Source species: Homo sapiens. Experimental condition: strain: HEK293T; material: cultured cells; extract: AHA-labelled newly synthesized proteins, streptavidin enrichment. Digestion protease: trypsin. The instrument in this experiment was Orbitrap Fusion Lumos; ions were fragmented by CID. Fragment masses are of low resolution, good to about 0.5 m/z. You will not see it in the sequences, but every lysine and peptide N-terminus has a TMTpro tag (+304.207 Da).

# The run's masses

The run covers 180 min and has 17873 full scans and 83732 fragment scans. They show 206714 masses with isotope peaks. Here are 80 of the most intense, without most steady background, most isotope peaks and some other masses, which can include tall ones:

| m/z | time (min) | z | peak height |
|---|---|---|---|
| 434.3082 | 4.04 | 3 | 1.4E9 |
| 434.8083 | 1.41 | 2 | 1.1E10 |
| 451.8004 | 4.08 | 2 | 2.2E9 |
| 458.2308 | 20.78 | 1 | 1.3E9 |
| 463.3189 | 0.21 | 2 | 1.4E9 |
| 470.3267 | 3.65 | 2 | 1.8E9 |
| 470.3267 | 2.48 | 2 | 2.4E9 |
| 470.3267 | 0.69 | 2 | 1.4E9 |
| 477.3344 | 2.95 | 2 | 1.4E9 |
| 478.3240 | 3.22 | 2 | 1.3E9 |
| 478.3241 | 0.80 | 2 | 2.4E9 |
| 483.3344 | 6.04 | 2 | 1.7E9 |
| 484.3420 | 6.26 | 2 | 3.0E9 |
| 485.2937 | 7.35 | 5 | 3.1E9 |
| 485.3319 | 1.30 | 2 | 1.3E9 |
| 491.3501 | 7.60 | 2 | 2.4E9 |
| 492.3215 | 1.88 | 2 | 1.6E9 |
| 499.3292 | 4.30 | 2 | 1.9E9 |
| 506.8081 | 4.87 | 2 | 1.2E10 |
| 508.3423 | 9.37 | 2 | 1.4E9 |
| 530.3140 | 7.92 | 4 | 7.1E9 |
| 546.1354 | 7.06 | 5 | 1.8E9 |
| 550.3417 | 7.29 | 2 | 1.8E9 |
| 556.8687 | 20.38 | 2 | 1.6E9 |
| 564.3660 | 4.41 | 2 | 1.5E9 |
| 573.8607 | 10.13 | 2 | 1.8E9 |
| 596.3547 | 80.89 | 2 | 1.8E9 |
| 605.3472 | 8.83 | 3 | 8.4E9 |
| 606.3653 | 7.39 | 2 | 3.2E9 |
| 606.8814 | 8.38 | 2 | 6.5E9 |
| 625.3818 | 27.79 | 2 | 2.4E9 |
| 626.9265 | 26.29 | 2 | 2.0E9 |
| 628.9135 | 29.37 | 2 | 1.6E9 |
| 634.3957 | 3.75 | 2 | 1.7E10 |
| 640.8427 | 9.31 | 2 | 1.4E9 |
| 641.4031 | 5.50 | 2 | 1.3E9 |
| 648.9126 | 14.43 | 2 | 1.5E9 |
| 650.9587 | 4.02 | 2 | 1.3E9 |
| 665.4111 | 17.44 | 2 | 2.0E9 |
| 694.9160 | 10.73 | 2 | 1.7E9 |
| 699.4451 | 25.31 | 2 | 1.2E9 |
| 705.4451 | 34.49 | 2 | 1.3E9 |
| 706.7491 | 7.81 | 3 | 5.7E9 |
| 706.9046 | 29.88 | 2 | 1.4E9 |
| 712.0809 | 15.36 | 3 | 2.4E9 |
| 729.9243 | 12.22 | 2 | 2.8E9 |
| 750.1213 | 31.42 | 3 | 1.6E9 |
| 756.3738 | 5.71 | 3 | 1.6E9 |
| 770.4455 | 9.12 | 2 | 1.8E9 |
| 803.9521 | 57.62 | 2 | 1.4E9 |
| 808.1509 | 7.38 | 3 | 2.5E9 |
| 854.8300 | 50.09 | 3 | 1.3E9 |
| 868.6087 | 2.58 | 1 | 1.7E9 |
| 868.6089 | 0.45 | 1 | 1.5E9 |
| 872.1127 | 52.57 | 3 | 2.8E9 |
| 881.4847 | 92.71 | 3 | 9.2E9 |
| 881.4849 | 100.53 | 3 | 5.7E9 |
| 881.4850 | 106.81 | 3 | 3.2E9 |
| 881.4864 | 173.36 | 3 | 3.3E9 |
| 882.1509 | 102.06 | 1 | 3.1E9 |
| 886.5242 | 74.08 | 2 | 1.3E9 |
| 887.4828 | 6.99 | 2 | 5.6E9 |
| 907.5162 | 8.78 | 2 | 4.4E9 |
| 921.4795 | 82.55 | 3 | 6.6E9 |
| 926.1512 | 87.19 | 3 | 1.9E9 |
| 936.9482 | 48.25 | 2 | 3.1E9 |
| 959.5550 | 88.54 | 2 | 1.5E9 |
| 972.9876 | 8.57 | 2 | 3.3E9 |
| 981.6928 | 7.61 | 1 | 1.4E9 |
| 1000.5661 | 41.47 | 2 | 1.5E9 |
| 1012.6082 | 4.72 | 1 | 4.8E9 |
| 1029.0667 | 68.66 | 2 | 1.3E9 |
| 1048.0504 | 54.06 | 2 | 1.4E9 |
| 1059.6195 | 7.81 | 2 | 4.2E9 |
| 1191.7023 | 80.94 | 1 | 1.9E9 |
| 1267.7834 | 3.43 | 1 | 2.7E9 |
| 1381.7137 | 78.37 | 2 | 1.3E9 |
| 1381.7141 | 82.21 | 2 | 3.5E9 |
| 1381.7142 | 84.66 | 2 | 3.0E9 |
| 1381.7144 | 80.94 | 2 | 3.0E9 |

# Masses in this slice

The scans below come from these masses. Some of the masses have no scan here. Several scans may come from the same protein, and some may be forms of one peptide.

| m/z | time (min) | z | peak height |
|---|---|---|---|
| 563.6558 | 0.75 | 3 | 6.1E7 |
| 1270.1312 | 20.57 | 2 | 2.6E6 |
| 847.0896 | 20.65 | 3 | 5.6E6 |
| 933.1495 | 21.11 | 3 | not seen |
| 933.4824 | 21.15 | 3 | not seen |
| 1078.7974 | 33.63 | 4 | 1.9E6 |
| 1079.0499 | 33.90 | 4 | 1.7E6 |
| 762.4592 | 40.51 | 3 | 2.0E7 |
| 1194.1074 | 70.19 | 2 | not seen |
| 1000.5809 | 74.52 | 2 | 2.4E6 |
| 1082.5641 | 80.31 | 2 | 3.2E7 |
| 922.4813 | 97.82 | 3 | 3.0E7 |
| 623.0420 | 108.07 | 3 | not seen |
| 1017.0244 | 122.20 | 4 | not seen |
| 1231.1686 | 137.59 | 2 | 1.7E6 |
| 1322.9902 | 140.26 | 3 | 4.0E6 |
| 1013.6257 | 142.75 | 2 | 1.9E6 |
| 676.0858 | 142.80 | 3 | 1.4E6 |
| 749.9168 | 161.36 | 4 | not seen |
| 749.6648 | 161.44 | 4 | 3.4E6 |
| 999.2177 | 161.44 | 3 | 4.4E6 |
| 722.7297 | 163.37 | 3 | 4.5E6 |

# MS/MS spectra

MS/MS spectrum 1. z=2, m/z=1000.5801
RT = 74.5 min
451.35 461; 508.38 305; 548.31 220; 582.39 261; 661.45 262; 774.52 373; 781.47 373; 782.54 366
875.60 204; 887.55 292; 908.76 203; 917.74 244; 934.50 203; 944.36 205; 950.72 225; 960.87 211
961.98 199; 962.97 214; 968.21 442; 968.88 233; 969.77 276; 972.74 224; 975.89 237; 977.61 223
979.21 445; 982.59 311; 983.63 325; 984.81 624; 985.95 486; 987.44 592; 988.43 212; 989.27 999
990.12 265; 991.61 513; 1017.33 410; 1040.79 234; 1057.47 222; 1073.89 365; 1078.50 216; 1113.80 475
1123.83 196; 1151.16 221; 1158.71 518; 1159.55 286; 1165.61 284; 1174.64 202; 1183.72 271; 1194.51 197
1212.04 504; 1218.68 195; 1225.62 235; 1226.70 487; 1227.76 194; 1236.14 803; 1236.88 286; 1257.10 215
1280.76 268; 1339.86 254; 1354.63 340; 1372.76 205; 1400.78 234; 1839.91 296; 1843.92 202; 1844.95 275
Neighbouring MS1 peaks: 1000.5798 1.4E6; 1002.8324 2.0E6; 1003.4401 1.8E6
Candidate sequences:
- NELILTTESIMK [0.99]
Protein: DNA-directed RNA polymerase III subunit RPC1 (POLR3A, O14802)
Fragment matches: 451.35 y1 +K | 582.39 y2 +M | 782.54 y4 +SI | 1113.80 y7 +TTE | 1226.70 y8 +L | 1339.86 y9 +I | 548.31 b2 +NE | 661.45 b3 +L | 774.52 b4 +I | 887.55 b5 +L | 1218.68 b8 +TTE | 1400.78 b10-H2O | 991.61 prec-H2O 2+ | 1227.76 y8 isotope

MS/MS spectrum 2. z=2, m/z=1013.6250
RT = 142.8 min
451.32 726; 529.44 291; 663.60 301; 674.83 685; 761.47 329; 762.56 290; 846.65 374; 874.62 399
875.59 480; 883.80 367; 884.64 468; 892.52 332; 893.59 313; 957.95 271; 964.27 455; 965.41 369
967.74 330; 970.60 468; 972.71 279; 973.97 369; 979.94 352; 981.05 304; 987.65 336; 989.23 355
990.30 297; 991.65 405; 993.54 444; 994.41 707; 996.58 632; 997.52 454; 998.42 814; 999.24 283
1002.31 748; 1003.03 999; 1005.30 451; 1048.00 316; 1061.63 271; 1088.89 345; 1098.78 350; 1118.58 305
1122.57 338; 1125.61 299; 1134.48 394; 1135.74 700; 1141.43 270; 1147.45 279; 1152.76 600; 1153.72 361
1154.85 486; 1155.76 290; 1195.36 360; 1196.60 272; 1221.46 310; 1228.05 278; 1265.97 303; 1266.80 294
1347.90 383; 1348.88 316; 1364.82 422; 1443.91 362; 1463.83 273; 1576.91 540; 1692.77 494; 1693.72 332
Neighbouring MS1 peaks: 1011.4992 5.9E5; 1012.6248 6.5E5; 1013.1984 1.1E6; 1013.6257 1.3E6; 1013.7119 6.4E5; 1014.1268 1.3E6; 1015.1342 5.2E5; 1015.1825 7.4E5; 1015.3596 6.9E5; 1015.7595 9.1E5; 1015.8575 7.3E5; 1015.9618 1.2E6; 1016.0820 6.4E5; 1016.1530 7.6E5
Candidate sequences:
- LTEIIFLNDVIK [0.99]
Protein: DNA-directed RNA polymerase III subunit RPC1 (POLR3A, O14802)
Fragment matches: 451.32 y1 +K | 663.60 y3 +VI | 892.52 y5 +ND | 1152.76 y7 +FL | 1265.97 y8 +I | 761.47 b4 | 874.62 b5 +I | 1153.72 y7 isotope | 1266.80 y8 isotope

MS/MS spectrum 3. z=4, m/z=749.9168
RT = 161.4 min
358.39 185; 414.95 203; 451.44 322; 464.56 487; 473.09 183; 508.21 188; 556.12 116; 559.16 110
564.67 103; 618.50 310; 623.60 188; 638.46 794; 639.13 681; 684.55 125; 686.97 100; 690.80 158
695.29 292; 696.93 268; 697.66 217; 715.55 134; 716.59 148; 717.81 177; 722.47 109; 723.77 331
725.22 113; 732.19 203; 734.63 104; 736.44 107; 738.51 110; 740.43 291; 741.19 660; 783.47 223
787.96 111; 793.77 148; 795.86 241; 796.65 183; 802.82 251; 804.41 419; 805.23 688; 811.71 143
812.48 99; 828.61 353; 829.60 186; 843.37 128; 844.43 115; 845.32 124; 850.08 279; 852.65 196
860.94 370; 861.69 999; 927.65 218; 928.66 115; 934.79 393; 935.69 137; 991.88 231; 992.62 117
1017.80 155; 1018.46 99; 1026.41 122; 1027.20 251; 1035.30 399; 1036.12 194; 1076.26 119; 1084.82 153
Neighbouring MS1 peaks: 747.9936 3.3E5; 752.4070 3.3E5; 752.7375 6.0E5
Candidate sequences:
- VVDPIVSNFLQSFETAIEHNK with an M+1 precursor [0.95]
Protein: DNA-directed RNA polymerase III subunit RPC1 (POLR3A, O14802)
Fragment matches: 451.44 y1 +K | 473.09 y5 2+ | 740.43 y10 2+ | 804.41 y11 2+ +Q | 860.94 y12 2+ +L | 934.79 y13 2+ +F | 991.88 y14 2+ +N | 1035.30 y15 2+ +S | 1084.82 y16 2+ +V | 723.77 y16 3+ | 618.50 b3 +VVD | 715.55 b4 +P | 828.61 b5 +I | 927.65 b6 +V | 695.29 b10 2+ | 802.82 b12 2+ +QS | 623.60 y8 2+ or y13 3+ | 793.77 b12-H2O 2+ or y18 3+ | 829.60 b5 isotope | 928.66 b6 isotope

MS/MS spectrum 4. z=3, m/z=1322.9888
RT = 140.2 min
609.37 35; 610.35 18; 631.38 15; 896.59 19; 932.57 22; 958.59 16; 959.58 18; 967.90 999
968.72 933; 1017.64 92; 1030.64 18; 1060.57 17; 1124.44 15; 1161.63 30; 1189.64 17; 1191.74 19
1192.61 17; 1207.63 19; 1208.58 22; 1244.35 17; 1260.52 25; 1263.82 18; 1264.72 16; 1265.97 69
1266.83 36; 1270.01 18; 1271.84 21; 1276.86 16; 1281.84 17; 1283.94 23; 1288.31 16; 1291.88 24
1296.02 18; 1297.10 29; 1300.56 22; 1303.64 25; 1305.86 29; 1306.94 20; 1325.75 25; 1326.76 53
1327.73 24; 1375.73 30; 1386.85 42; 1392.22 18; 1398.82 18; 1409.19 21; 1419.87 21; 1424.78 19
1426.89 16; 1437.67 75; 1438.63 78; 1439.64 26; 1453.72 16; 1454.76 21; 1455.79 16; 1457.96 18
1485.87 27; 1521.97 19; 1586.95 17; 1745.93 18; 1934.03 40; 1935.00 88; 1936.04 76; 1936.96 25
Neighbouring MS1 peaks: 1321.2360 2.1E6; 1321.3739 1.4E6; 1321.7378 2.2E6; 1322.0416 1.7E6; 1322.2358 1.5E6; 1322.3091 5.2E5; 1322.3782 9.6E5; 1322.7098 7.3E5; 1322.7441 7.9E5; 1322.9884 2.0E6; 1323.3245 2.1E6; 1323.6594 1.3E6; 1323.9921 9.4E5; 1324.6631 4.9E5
Candidate sequences:
- DEQDGASAETEPWAAAVPPEWVPIIQQDIQSQR with an M+1 precursor [0.25]
- DEQDGASAETEPWAAAVPPEWVPIIQQ(deam)DIQSQR [0.10]
- DEQDGASAETEPWAAAVPPEWVPIIQ(deam)QDIQSQR [0.10]
- DEQ(deam)DGASAETEPWAAAVPPEWVPIIQQDIQSQR [0.05]
- something else [0.50]
Protein: Large proline-rich protein BAG6 (BAG6, P46379), if the peptide is right
Fragment matches (first sequence): 1325.75 y11 | 1437.67 b11 | 1271.84 b21 2+ | 967.90 y16 2+ or b16 2+ | 1438.63 b11 isotope

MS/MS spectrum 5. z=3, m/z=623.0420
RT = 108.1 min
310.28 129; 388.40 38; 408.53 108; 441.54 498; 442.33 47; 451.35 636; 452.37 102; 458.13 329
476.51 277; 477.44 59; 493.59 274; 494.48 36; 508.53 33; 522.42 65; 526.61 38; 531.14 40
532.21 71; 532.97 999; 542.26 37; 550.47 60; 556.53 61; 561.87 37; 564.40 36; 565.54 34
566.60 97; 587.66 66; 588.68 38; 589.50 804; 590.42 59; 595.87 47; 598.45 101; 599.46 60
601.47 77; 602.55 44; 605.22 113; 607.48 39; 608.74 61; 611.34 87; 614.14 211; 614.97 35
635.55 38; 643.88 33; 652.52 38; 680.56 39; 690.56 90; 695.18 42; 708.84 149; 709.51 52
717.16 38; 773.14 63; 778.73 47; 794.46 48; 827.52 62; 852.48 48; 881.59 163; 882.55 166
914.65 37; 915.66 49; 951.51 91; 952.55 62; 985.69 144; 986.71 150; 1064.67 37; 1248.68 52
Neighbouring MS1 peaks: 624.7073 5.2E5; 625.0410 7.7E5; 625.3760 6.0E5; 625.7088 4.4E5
Candidate sequences:
- DDLFGVILAPAK [0.90]
Protein: Solute carrier family 12 member 9 (SLC12A9, Q9BXP2)
Fragment matches: 451.35 y1 +K | 522.42 y2 +A | 310.28 y3 2+ +P | 690.56 y4 +A | 508.53 y7 2+ +VIL | 852.48 b5 | 951.51 b6 +V | 476.51 b6 2+ | 1064.67 b7 +I | 532.97 b7 2+ | 589.50 b8 2+ +L | 1248.68 b9 +A | 708.84 b11 2+ +PA | 452.37 y1 isotope | 952.55 b6 isotope

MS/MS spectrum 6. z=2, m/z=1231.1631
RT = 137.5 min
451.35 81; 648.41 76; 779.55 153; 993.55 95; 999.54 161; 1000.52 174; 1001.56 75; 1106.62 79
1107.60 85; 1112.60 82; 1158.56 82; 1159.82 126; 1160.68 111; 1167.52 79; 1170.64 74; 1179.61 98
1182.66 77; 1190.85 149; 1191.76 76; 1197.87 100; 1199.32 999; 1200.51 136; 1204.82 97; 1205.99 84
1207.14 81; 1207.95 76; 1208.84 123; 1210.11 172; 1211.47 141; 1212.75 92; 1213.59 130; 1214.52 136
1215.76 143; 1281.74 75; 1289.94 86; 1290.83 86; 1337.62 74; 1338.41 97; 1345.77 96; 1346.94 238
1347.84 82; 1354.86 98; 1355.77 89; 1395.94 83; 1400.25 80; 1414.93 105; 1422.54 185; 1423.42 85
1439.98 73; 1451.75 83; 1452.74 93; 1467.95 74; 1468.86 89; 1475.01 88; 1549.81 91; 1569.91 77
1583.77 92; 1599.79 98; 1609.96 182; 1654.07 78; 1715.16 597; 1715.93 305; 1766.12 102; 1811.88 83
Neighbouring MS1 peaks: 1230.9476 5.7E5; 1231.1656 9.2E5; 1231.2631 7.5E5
Candidate sequences:
- EVDMVDITEDFLVQAK with an M+1 precursor [0.70]
- EVDMVDITEDFLVQ(deam)AK [0.05]
- something else [0.25]
The extra dalton could be deamidation or an isotope peak.
Protein: N-terminal Xaa-Pro-Lys N-methyltransferase 1 (NTMT1, Q9BV86), if the peptide is right
Fragment matches (first sequence): 451.35 y1 +K | 1354.86 y9 | 1467.95 y10 +I | 648.41 b3 +EVD | 779.55 b4 +M | 993.55 b6 +VD | 1451.75 b10 | 1107.60 y7-NH3 | 1337.62 y9-NH3 | 1179.61 a8 | 1355.77 y9 isotope | 1452.74 b10 isotope

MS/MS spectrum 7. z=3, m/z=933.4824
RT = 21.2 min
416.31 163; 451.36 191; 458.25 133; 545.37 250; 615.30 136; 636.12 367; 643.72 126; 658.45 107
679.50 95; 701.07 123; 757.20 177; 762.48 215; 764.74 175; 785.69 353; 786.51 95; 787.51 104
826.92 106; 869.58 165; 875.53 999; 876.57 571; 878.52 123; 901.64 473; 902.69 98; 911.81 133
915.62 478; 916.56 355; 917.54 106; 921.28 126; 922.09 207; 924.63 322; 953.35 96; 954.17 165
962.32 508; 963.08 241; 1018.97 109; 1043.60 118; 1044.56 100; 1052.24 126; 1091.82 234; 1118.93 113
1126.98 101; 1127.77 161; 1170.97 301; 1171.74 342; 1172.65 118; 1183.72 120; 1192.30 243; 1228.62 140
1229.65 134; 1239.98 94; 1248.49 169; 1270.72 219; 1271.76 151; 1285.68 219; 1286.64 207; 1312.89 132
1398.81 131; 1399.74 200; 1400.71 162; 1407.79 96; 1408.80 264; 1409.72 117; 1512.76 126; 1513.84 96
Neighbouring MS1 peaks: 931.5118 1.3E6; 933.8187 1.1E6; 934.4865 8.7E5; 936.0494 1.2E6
Candidate sequences:
- QNSQLPAQVQN(deam)GPSQEELEIQR [0.80]
- QNSQLPAQVQNGPSQ(deam)EELEIQR [0.10]
Same sequence; the site is what is uncertain.
Protein: Protein enabled homolog (ENAH, Q8N8S7)
Fragment matches (first sequence): 416.31 y3 +IQR | 545.37 y4 +E | 658.45 y5 +L | 787.51 y6 +E | 916.56 y7 +E | 1044.56 y8 +Q | 1228.62 y10 +PS | 1285.68 y11 +G | 643.72 y11 2+ | 701.07 y12 2+ +N(deam) | 962.32 y17 2+ | 1018.97 y18 2+ +L | 1183.72 y21 2+ +NSQ | 762.48 b4 | 875.53 b5 +L | 1043.60 b7 +PA | 1171.74 b8 +Q | 1270.72 b9 +V | 636.12 b9 2+ | 1398.81 b10 +Q | 785.69 b12 2+ +N(deam)G | 1127.77 b18 2+ | 1192.30 b19 2+ +E | 1312.89 b21 2+ +IQ | 876.57 b5 isotope | 917.54 y7 isotope | 1172.65 b8 isotope | 1229.65 y10 isotope | 1271.76 b9 isotope | 1286.64 y11 isotope

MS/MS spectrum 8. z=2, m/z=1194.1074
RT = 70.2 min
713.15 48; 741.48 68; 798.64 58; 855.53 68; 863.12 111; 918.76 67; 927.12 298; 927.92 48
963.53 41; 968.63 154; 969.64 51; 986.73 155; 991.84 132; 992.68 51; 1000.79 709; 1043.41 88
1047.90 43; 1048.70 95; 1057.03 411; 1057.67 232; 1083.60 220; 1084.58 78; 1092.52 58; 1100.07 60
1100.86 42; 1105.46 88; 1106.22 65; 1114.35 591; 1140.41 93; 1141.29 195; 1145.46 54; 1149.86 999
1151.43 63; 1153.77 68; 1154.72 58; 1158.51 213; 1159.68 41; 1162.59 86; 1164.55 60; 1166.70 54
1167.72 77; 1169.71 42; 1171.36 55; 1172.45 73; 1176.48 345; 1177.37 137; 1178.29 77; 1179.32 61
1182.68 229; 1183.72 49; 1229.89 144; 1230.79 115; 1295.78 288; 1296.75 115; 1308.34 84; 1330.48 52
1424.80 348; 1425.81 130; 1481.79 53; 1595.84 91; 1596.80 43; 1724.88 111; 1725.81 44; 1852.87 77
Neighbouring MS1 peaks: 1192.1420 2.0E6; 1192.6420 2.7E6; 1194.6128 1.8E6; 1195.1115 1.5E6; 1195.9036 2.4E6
Candidate sequences: no reliable match

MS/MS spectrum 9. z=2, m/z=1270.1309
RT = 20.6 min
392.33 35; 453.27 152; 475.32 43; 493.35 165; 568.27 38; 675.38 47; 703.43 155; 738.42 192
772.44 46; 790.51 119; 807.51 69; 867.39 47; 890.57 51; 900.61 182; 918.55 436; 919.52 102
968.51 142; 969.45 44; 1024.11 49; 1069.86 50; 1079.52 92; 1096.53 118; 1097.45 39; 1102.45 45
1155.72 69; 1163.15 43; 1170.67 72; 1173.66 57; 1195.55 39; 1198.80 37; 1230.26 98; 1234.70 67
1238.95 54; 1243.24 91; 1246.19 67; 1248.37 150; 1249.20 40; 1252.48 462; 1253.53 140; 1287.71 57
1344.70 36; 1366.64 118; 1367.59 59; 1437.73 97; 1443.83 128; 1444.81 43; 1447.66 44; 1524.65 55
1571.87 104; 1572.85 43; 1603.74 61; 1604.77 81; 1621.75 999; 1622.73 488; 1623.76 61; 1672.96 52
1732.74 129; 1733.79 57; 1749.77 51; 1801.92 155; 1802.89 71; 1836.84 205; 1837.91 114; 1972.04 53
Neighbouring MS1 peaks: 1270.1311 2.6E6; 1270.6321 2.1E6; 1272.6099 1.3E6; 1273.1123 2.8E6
Candidate sequences:
- STPLSQPSANGVQTEGLDYDR [0.99]
Protein: Protein enabled homolog (ENAH, Q8N8S7)
Fragment matches: 453.27 y3 +YDR | 568.27 y4 +D | 738.42 y6 +GL | 867.39 y7 +E | 968.51 y8 +T | 1096.53 y9 +Q | 1195.55 y10 +V | 1252.48 y11 +G | 1366.64 y12 +N | 1437.73 y13 +A | 1524.65 y14 +S | 1621.75 y15 +P | 1749.77 y16 +Q | 1836.84 y17 +S | 1024.11 y19 2+ +PL | 392.33 b1 +S | 493.35 b2 +T | 703.43 b4 +PL | 790.51 b5 +S | 918.55 b6 +Q | 1173.66 b9 +PSA | 1287.71 b10 +N | 1344.70 b11 +G | 1443.83 b12 +V | 1571.87 b13 +Q | 1672.96 b14 +T | 1801.92 b15 +E | 1972.04 b17 +GL | 1079.52 y9-NH3 | 1234.70 y11-H2O | 1603.74 y15-H2O | 1604.77 y15-NH3 | 1732.74 y16-NH3 | 475.32 b2-H2O | 772.44 b5-H2O | 900.61 b6-H2O | 1155.72 b9-H2O | 890.57 a6 | 919.52 b6 isotope | 969.45 y8 isotope | 1097.45 y9 isotope | 1253.53 y11 isotope | 1367.59 y12 isotope | 1444.81 b12 isotope | 1572.85 b13 isotope | 1622.73 y15 isotope | 1733.79 y16-NH3 isotope | 1802.89 b15 isotope | 1837.91 y17 isotope

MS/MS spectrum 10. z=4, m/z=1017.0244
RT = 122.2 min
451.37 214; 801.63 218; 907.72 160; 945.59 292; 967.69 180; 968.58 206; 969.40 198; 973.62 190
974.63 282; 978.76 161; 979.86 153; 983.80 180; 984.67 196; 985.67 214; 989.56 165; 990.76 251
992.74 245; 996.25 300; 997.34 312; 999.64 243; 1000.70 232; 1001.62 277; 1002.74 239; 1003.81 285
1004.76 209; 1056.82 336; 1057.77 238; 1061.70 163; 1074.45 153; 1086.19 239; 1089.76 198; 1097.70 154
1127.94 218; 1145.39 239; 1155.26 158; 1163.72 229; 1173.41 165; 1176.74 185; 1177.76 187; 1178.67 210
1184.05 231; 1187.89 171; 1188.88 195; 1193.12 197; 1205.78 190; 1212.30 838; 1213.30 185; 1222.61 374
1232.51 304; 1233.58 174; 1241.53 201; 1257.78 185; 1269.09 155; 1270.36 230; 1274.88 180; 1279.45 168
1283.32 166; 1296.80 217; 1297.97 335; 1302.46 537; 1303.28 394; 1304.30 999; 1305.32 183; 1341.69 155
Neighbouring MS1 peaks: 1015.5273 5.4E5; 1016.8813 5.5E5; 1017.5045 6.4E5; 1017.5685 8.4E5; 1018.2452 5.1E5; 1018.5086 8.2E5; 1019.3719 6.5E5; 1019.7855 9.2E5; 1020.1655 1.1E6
Candidate sequences: no peptide assigned

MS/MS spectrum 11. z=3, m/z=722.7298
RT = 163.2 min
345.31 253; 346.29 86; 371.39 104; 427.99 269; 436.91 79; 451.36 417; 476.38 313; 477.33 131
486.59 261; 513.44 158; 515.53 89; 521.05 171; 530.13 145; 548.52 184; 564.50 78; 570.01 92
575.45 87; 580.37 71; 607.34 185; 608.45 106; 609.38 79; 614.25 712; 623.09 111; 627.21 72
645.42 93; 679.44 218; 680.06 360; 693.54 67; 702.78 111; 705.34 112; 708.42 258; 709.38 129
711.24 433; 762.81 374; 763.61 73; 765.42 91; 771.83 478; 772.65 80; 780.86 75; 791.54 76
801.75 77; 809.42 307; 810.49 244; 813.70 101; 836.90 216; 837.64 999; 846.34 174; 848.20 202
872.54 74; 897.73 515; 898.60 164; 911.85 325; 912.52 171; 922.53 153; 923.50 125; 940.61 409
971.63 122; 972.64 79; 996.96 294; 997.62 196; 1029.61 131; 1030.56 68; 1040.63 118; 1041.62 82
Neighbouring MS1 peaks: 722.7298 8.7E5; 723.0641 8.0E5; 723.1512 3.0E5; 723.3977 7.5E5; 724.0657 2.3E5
Candidate sequences:
- GVNPSLVSWLTTMMGLR [0.90]
Protein: Large proline-rich protein BAG6 (BAG6, P46379)
Fragment matches: 345.31 y3 +GLR | 476.38 y4 +M | 607.34 y5 +M | 708.42 y6 +T | 809.42 y7 +T | 922.53 y8 +L | 575.45 b3 +GVN | 872.54 b6 +PSL | 436.91 b6 2+ | 971.63 b7 +V | 530.13 b8 2+ +S | 623.09 b9 2+ +W | 679.44 b10 2+ +L | 846.34 b13 2+ +TTM | 911.85 b14 2+ +M | 791.54 y7-H2O | 1040.63 b8-H2O | 521.05 b8-H2O 2+ | 477.33 y4 isotope | 709.38 y6 isotope | 972.64 b7 isotope | 1041.62 b8-H2O isotope

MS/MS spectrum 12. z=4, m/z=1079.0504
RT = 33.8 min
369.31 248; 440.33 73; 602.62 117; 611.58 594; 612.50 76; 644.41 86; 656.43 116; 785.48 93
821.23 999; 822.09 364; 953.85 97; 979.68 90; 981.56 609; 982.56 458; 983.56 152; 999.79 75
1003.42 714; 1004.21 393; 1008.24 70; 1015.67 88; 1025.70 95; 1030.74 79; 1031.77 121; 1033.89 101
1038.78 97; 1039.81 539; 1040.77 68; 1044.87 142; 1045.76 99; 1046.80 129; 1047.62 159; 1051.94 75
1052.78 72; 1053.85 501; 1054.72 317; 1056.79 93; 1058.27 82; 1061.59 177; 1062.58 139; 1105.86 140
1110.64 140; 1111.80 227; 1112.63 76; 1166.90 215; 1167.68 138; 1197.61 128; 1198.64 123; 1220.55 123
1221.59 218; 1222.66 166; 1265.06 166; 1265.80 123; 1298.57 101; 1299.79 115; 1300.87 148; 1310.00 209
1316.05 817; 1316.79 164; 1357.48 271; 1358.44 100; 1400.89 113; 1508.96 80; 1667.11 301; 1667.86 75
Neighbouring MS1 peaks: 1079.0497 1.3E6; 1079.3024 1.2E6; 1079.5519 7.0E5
Candidate sequences:
- GGPQPQHSQ(deam)PPPQPPAVTPEPVALSSQTSEPVESEAPPR [0.35]
- GGPQPQHSQPPPQ(deam)PPAVTPEPVALSSQTSEPVESEAPPR [0.25]
- GGPQPQ(deam)HSQPPPQPPAVTPEPVALSSQTSEPVESEAPPR [0.25]
- GGPQPQHSQPPPQPPAVTPEPVALSSQTSEPVESEAPPR with an M+1 precursor [0.10]
Protein: Large proline-rich protein BAG6 (BAG6, P46379)
Fragment matches (first sequence): 369.31 y3 +PPR | 440.33 y4 +A | 656.43 y6 +SE | 785.48 y7 +E | 981.56 y9 +PV | 1110.64 y10 +E | 1197.61 y11 +S | 1298.57 y12 +T | 644.41 b4 | 821.23 b13 2+ | 1003.42 b17 2+ | 1053.85 b18 2+ +T | 1265.06 b22 2+ | 1300.87 b23 2+ +A | 1357.48 b24 2+ +L | 1667.11 b30 2+ | 1046.80 y20-H2O 2+ | 1400.89 y27 2+ or b25 2+ | 982.56 y9 isotope

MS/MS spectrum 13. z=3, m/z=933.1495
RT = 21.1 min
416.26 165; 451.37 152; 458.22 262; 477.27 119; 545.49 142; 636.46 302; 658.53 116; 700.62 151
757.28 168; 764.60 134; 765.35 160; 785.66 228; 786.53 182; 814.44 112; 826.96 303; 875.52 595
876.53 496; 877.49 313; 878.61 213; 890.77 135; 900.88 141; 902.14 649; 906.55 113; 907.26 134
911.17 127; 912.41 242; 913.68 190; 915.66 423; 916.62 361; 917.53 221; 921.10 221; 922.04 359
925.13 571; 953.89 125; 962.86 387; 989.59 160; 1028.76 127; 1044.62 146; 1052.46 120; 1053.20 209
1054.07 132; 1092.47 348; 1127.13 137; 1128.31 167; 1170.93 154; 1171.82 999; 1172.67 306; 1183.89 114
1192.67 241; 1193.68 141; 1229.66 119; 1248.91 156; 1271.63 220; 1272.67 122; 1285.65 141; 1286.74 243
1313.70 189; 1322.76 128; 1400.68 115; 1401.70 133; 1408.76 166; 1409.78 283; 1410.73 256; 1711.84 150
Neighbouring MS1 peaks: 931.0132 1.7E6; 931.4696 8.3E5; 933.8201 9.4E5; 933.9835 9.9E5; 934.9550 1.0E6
Candidate sequences:
- QNSQLPAQVQNGPSQEELEIQR [0.99]
Protein: Protein enabled homolog (ENAH, Q8N8S7)
Fragment matches: 416.26 y3 +IQR | 545.49 y4 +E | 658.53 y5 +L | 1044.62 y8 +QEE | 1285.65 y11 +GPS | 700.62 y12 2+ +N | 764.60 y13 2+ +Q | 913.68 y16 2+ +AQV | 875.52 b5 | 1171.82 b8 +PAQ | 757.28 b11 2+ +VQN | 785.66 b12 2+ +G | 1127.13 b18 2+ | 1172.67 b8 isotope

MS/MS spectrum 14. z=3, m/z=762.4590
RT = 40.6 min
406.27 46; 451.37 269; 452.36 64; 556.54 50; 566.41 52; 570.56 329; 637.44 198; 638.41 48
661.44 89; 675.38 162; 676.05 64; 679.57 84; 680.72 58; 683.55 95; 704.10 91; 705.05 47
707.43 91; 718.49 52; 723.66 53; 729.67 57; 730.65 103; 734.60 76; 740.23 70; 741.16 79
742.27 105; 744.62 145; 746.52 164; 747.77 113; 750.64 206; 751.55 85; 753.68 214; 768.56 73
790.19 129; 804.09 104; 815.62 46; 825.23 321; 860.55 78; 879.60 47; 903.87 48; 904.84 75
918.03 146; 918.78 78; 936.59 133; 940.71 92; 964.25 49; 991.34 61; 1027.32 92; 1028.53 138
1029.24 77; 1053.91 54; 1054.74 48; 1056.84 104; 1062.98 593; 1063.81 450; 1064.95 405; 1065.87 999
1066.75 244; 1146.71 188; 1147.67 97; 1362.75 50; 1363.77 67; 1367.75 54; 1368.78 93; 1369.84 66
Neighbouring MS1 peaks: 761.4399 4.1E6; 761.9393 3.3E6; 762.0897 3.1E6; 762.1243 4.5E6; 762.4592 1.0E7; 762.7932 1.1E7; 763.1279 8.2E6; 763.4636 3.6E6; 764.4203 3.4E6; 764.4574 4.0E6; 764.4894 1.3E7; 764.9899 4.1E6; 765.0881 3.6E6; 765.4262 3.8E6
Candidate sequences:
- TATEKPLGELWK [0.99]
Protein: Thymidylate kinase (DTYMK, P23919)
Fragment matches: 451.37 y1 +K | 637.44 y2 +W | 750.64 y3 +L | 879.60 y4 +E | 936.59 y5 +G | 1146.71 y7 +PL | 790.19 y8 2+ +K | 940.71 y11 2+ +ATE | 406.27 b1 +T | 707.43 b4 +ATE | 570.56 b5 2+ +K | 675.38 b7 2+ +PL | 704.10 b8 2+ +G | 768.56 b9 2+ +E | 825.23 b10 2+ +L | 918.03 b11 2+ +W | 452.36 y1 isotope | 638.41 y2 isotope | 751.55 y3 isotope | 1147.67 y7 isotope

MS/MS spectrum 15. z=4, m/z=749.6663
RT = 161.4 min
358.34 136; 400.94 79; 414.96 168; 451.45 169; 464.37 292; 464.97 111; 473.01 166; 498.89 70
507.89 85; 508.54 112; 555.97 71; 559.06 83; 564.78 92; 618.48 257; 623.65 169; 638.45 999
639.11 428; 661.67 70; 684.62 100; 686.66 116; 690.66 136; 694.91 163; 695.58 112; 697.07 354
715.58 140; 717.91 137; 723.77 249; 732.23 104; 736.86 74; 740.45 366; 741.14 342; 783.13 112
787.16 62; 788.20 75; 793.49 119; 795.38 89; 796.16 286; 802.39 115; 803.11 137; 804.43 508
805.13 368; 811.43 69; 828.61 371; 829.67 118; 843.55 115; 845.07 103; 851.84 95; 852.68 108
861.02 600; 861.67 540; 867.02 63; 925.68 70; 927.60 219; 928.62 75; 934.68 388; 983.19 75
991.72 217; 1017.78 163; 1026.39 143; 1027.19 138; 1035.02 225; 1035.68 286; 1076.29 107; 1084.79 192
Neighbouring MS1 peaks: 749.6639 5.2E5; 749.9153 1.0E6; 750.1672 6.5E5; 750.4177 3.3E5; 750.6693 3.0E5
Candidate sequences:
- VVDPIVSNFLQSFETAIEHNK [0.99]
Protein: DNA-directed RNA polymerase III subunit RPC1 (POLR3A, O14802)
Fragment matches: 451.45 y1 +K | 473.01 y5 2+ | 559.06 y7 2+ +TA | 697.07 y9 2+ +FE | 740.45 y10 2+ +S | 804.43 y11 2+ +Q | 861.02 y12 2+ +L | 934.68 y13 2+ +F | 661.67 y14 3+ +N | 1035.02 y15 2+ +S | 690.66 y15 3+ | 1084.79 y16 2+ +V | 723.77 y16 3+ | 618.48 b3 +VVD | 715.58 b4 +P | 828.61 b5 +I | 694.91 b10 2+ | 925.68 y13-H2O 2+ | 867.02 b13-H2O 2+ | 1017.78 b16-H2O 2+ | 623.65 y8 2+ or y13 3+ | 927.60 b6 or y5-NH3 | 829.67 b5 isotope

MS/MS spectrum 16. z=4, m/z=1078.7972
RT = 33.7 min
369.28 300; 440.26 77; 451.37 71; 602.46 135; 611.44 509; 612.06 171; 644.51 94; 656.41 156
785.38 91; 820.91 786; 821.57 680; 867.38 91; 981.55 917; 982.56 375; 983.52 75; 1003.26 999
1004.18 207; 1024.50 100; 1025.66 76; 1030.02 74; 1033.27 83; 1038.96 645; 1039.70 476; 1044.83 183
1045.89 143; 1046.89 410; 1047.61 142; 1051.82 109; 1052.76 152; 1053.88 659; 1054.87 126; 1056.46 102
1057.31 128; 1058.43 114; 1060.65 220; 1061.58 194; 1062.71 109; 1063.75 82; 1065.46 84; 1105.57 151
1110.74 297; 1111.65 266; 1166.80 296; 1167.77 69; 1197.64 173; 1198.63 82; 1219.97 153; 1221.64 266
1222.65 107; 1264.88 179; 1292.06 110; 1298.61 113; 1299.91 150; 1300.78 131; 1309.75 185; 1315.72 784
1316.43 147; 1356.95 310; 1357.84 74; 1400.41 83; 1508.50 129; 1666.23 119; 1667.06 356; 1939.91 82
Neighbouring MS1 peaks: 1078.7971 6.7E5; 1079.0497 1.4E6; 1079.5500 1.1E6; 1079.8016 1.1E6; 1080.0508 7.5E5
Candidate sequences:
- GGPQPQHSQPPPQPPAVTPEPVALSSQTSEPVESEAPPR [0.90]
Protein: Large proline-rich protein BAG6 (BAG6, P46379)
Fragment matches: 369.28 y3 +PPR | 440.26 y4 +A | 656.41 y6 +SE | 785.38 y7 +E | 981.55 y9 +PV | 1110.74 y10 +E | 1197.64 y11 +S | 1298.61 y12 +T | 644.51 b4 | 1221.64 b9 | 611.44 b9 2+ | 820.91 b13 2+ | 1003.26 b17 2+ | 1053.88 b18 2+ +T | 1166.80 b20 2+ +PE | 1264.88 b22 2+ +PV | 1356.95 b24 2+ +AL | 1400.41 b25 2+ +S | 1666.23 b30 2+ | 982.56 y9 isotope | 1111.65 y10 isotope | 1198.63 y11 isotope | 1222.65 b9 isotope

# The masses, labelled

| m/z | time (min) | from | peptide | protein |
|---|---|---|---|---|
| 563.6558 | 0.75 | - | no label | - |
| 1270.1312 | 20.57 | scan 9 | STPLSQPSANGVQTEGLDYDR | ENAH |
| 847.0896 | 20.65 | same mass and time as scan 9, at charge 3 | STPLSQPSANGVQTEGLDYDR | ENAH |
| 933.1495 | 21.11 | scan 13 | QNSQLPAQVQNGPSQEELEIQR | ENAH |
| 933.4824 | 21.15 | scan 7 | QNSQLPAQVQN(deam)GPSQEELEIQR (site uncertain) | ENAH |
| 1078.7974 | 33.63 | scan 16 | GGPQPQHSQPPPQPPAVTPEPVALSSQTSEPVESEAPPR | BAG6 |
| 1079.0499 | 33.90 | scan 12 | GGPQPQHSQ(deam)PPPQPPAVTPEPVALSSQTSEPVESEAPPR (modification uncertain) | BAG6 |
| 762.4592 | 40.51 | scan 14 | TATEKPLGELWK | DTYMK |
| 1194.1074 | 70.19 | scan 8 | no label | - |
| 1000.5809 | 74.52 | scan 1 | NELILTTESIMK | POLR3A |
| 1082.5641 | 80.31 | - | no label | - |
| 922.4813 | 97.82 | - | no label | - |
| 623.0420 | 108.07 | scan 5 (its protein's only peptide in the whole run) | DDLFGVILAPAK | SLC12A9 (rests on one peptide) |
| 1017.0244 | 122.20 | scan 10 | no label | - |
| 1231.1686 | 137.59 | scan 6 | EVDMVDITEDFLVQAK with an M+1 precursor (uncertain) | NTMT1, if the peptide is right |
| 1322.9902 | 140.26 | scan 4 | DEQDGASAETEPWAAAVPPEWVPIIQQDIQSQR with an M+1 precursor (only a guess) | BAG6, if the peptide is right |
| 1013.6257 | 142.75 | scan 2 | LTEIIFLNDVIK | POLR3A |
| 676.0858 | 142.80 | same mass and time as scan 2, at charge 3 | LTEIIFLNDVIK | POLR3A |
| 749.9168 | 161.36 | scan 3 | VVDPIVSNFLQSFETAIEHNK with an M+1 precursor | POLR3A |
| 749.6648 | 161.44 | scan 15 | VVDPIVSNFLQSFETAIEHNK | POLR3A |
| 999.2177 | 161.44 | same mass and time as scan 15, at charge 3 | VVDPIVSNFLQSFETAIEHNK | POLR3A |
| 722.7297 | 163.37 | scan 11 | GVNPSLVSWLTTMMGLR | BAG6 |

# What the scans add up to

- Scans 1, 2, 3 and 15: 3 peptides of DNA-directed RNA polymerase III subunit RPC1 (POLR3A, O14802). These scans cover residues 185-205, 283-294 and 943-954 of its 1390 residues.
- Scans 7, 9 and 13: 2 peptides of Protein enabled homolog (ENAH, Q8N8S7). These scans cover residues 123-144 and 537-557 of its 591 residues.
- Scans 11, 12 and 16: 2 peptides of Large proline-rich protein BAG6 (BAG6, P46379). These scans cover residues 193-231 and 905-921 of its 1132 residues. Scan 4 may belong here too.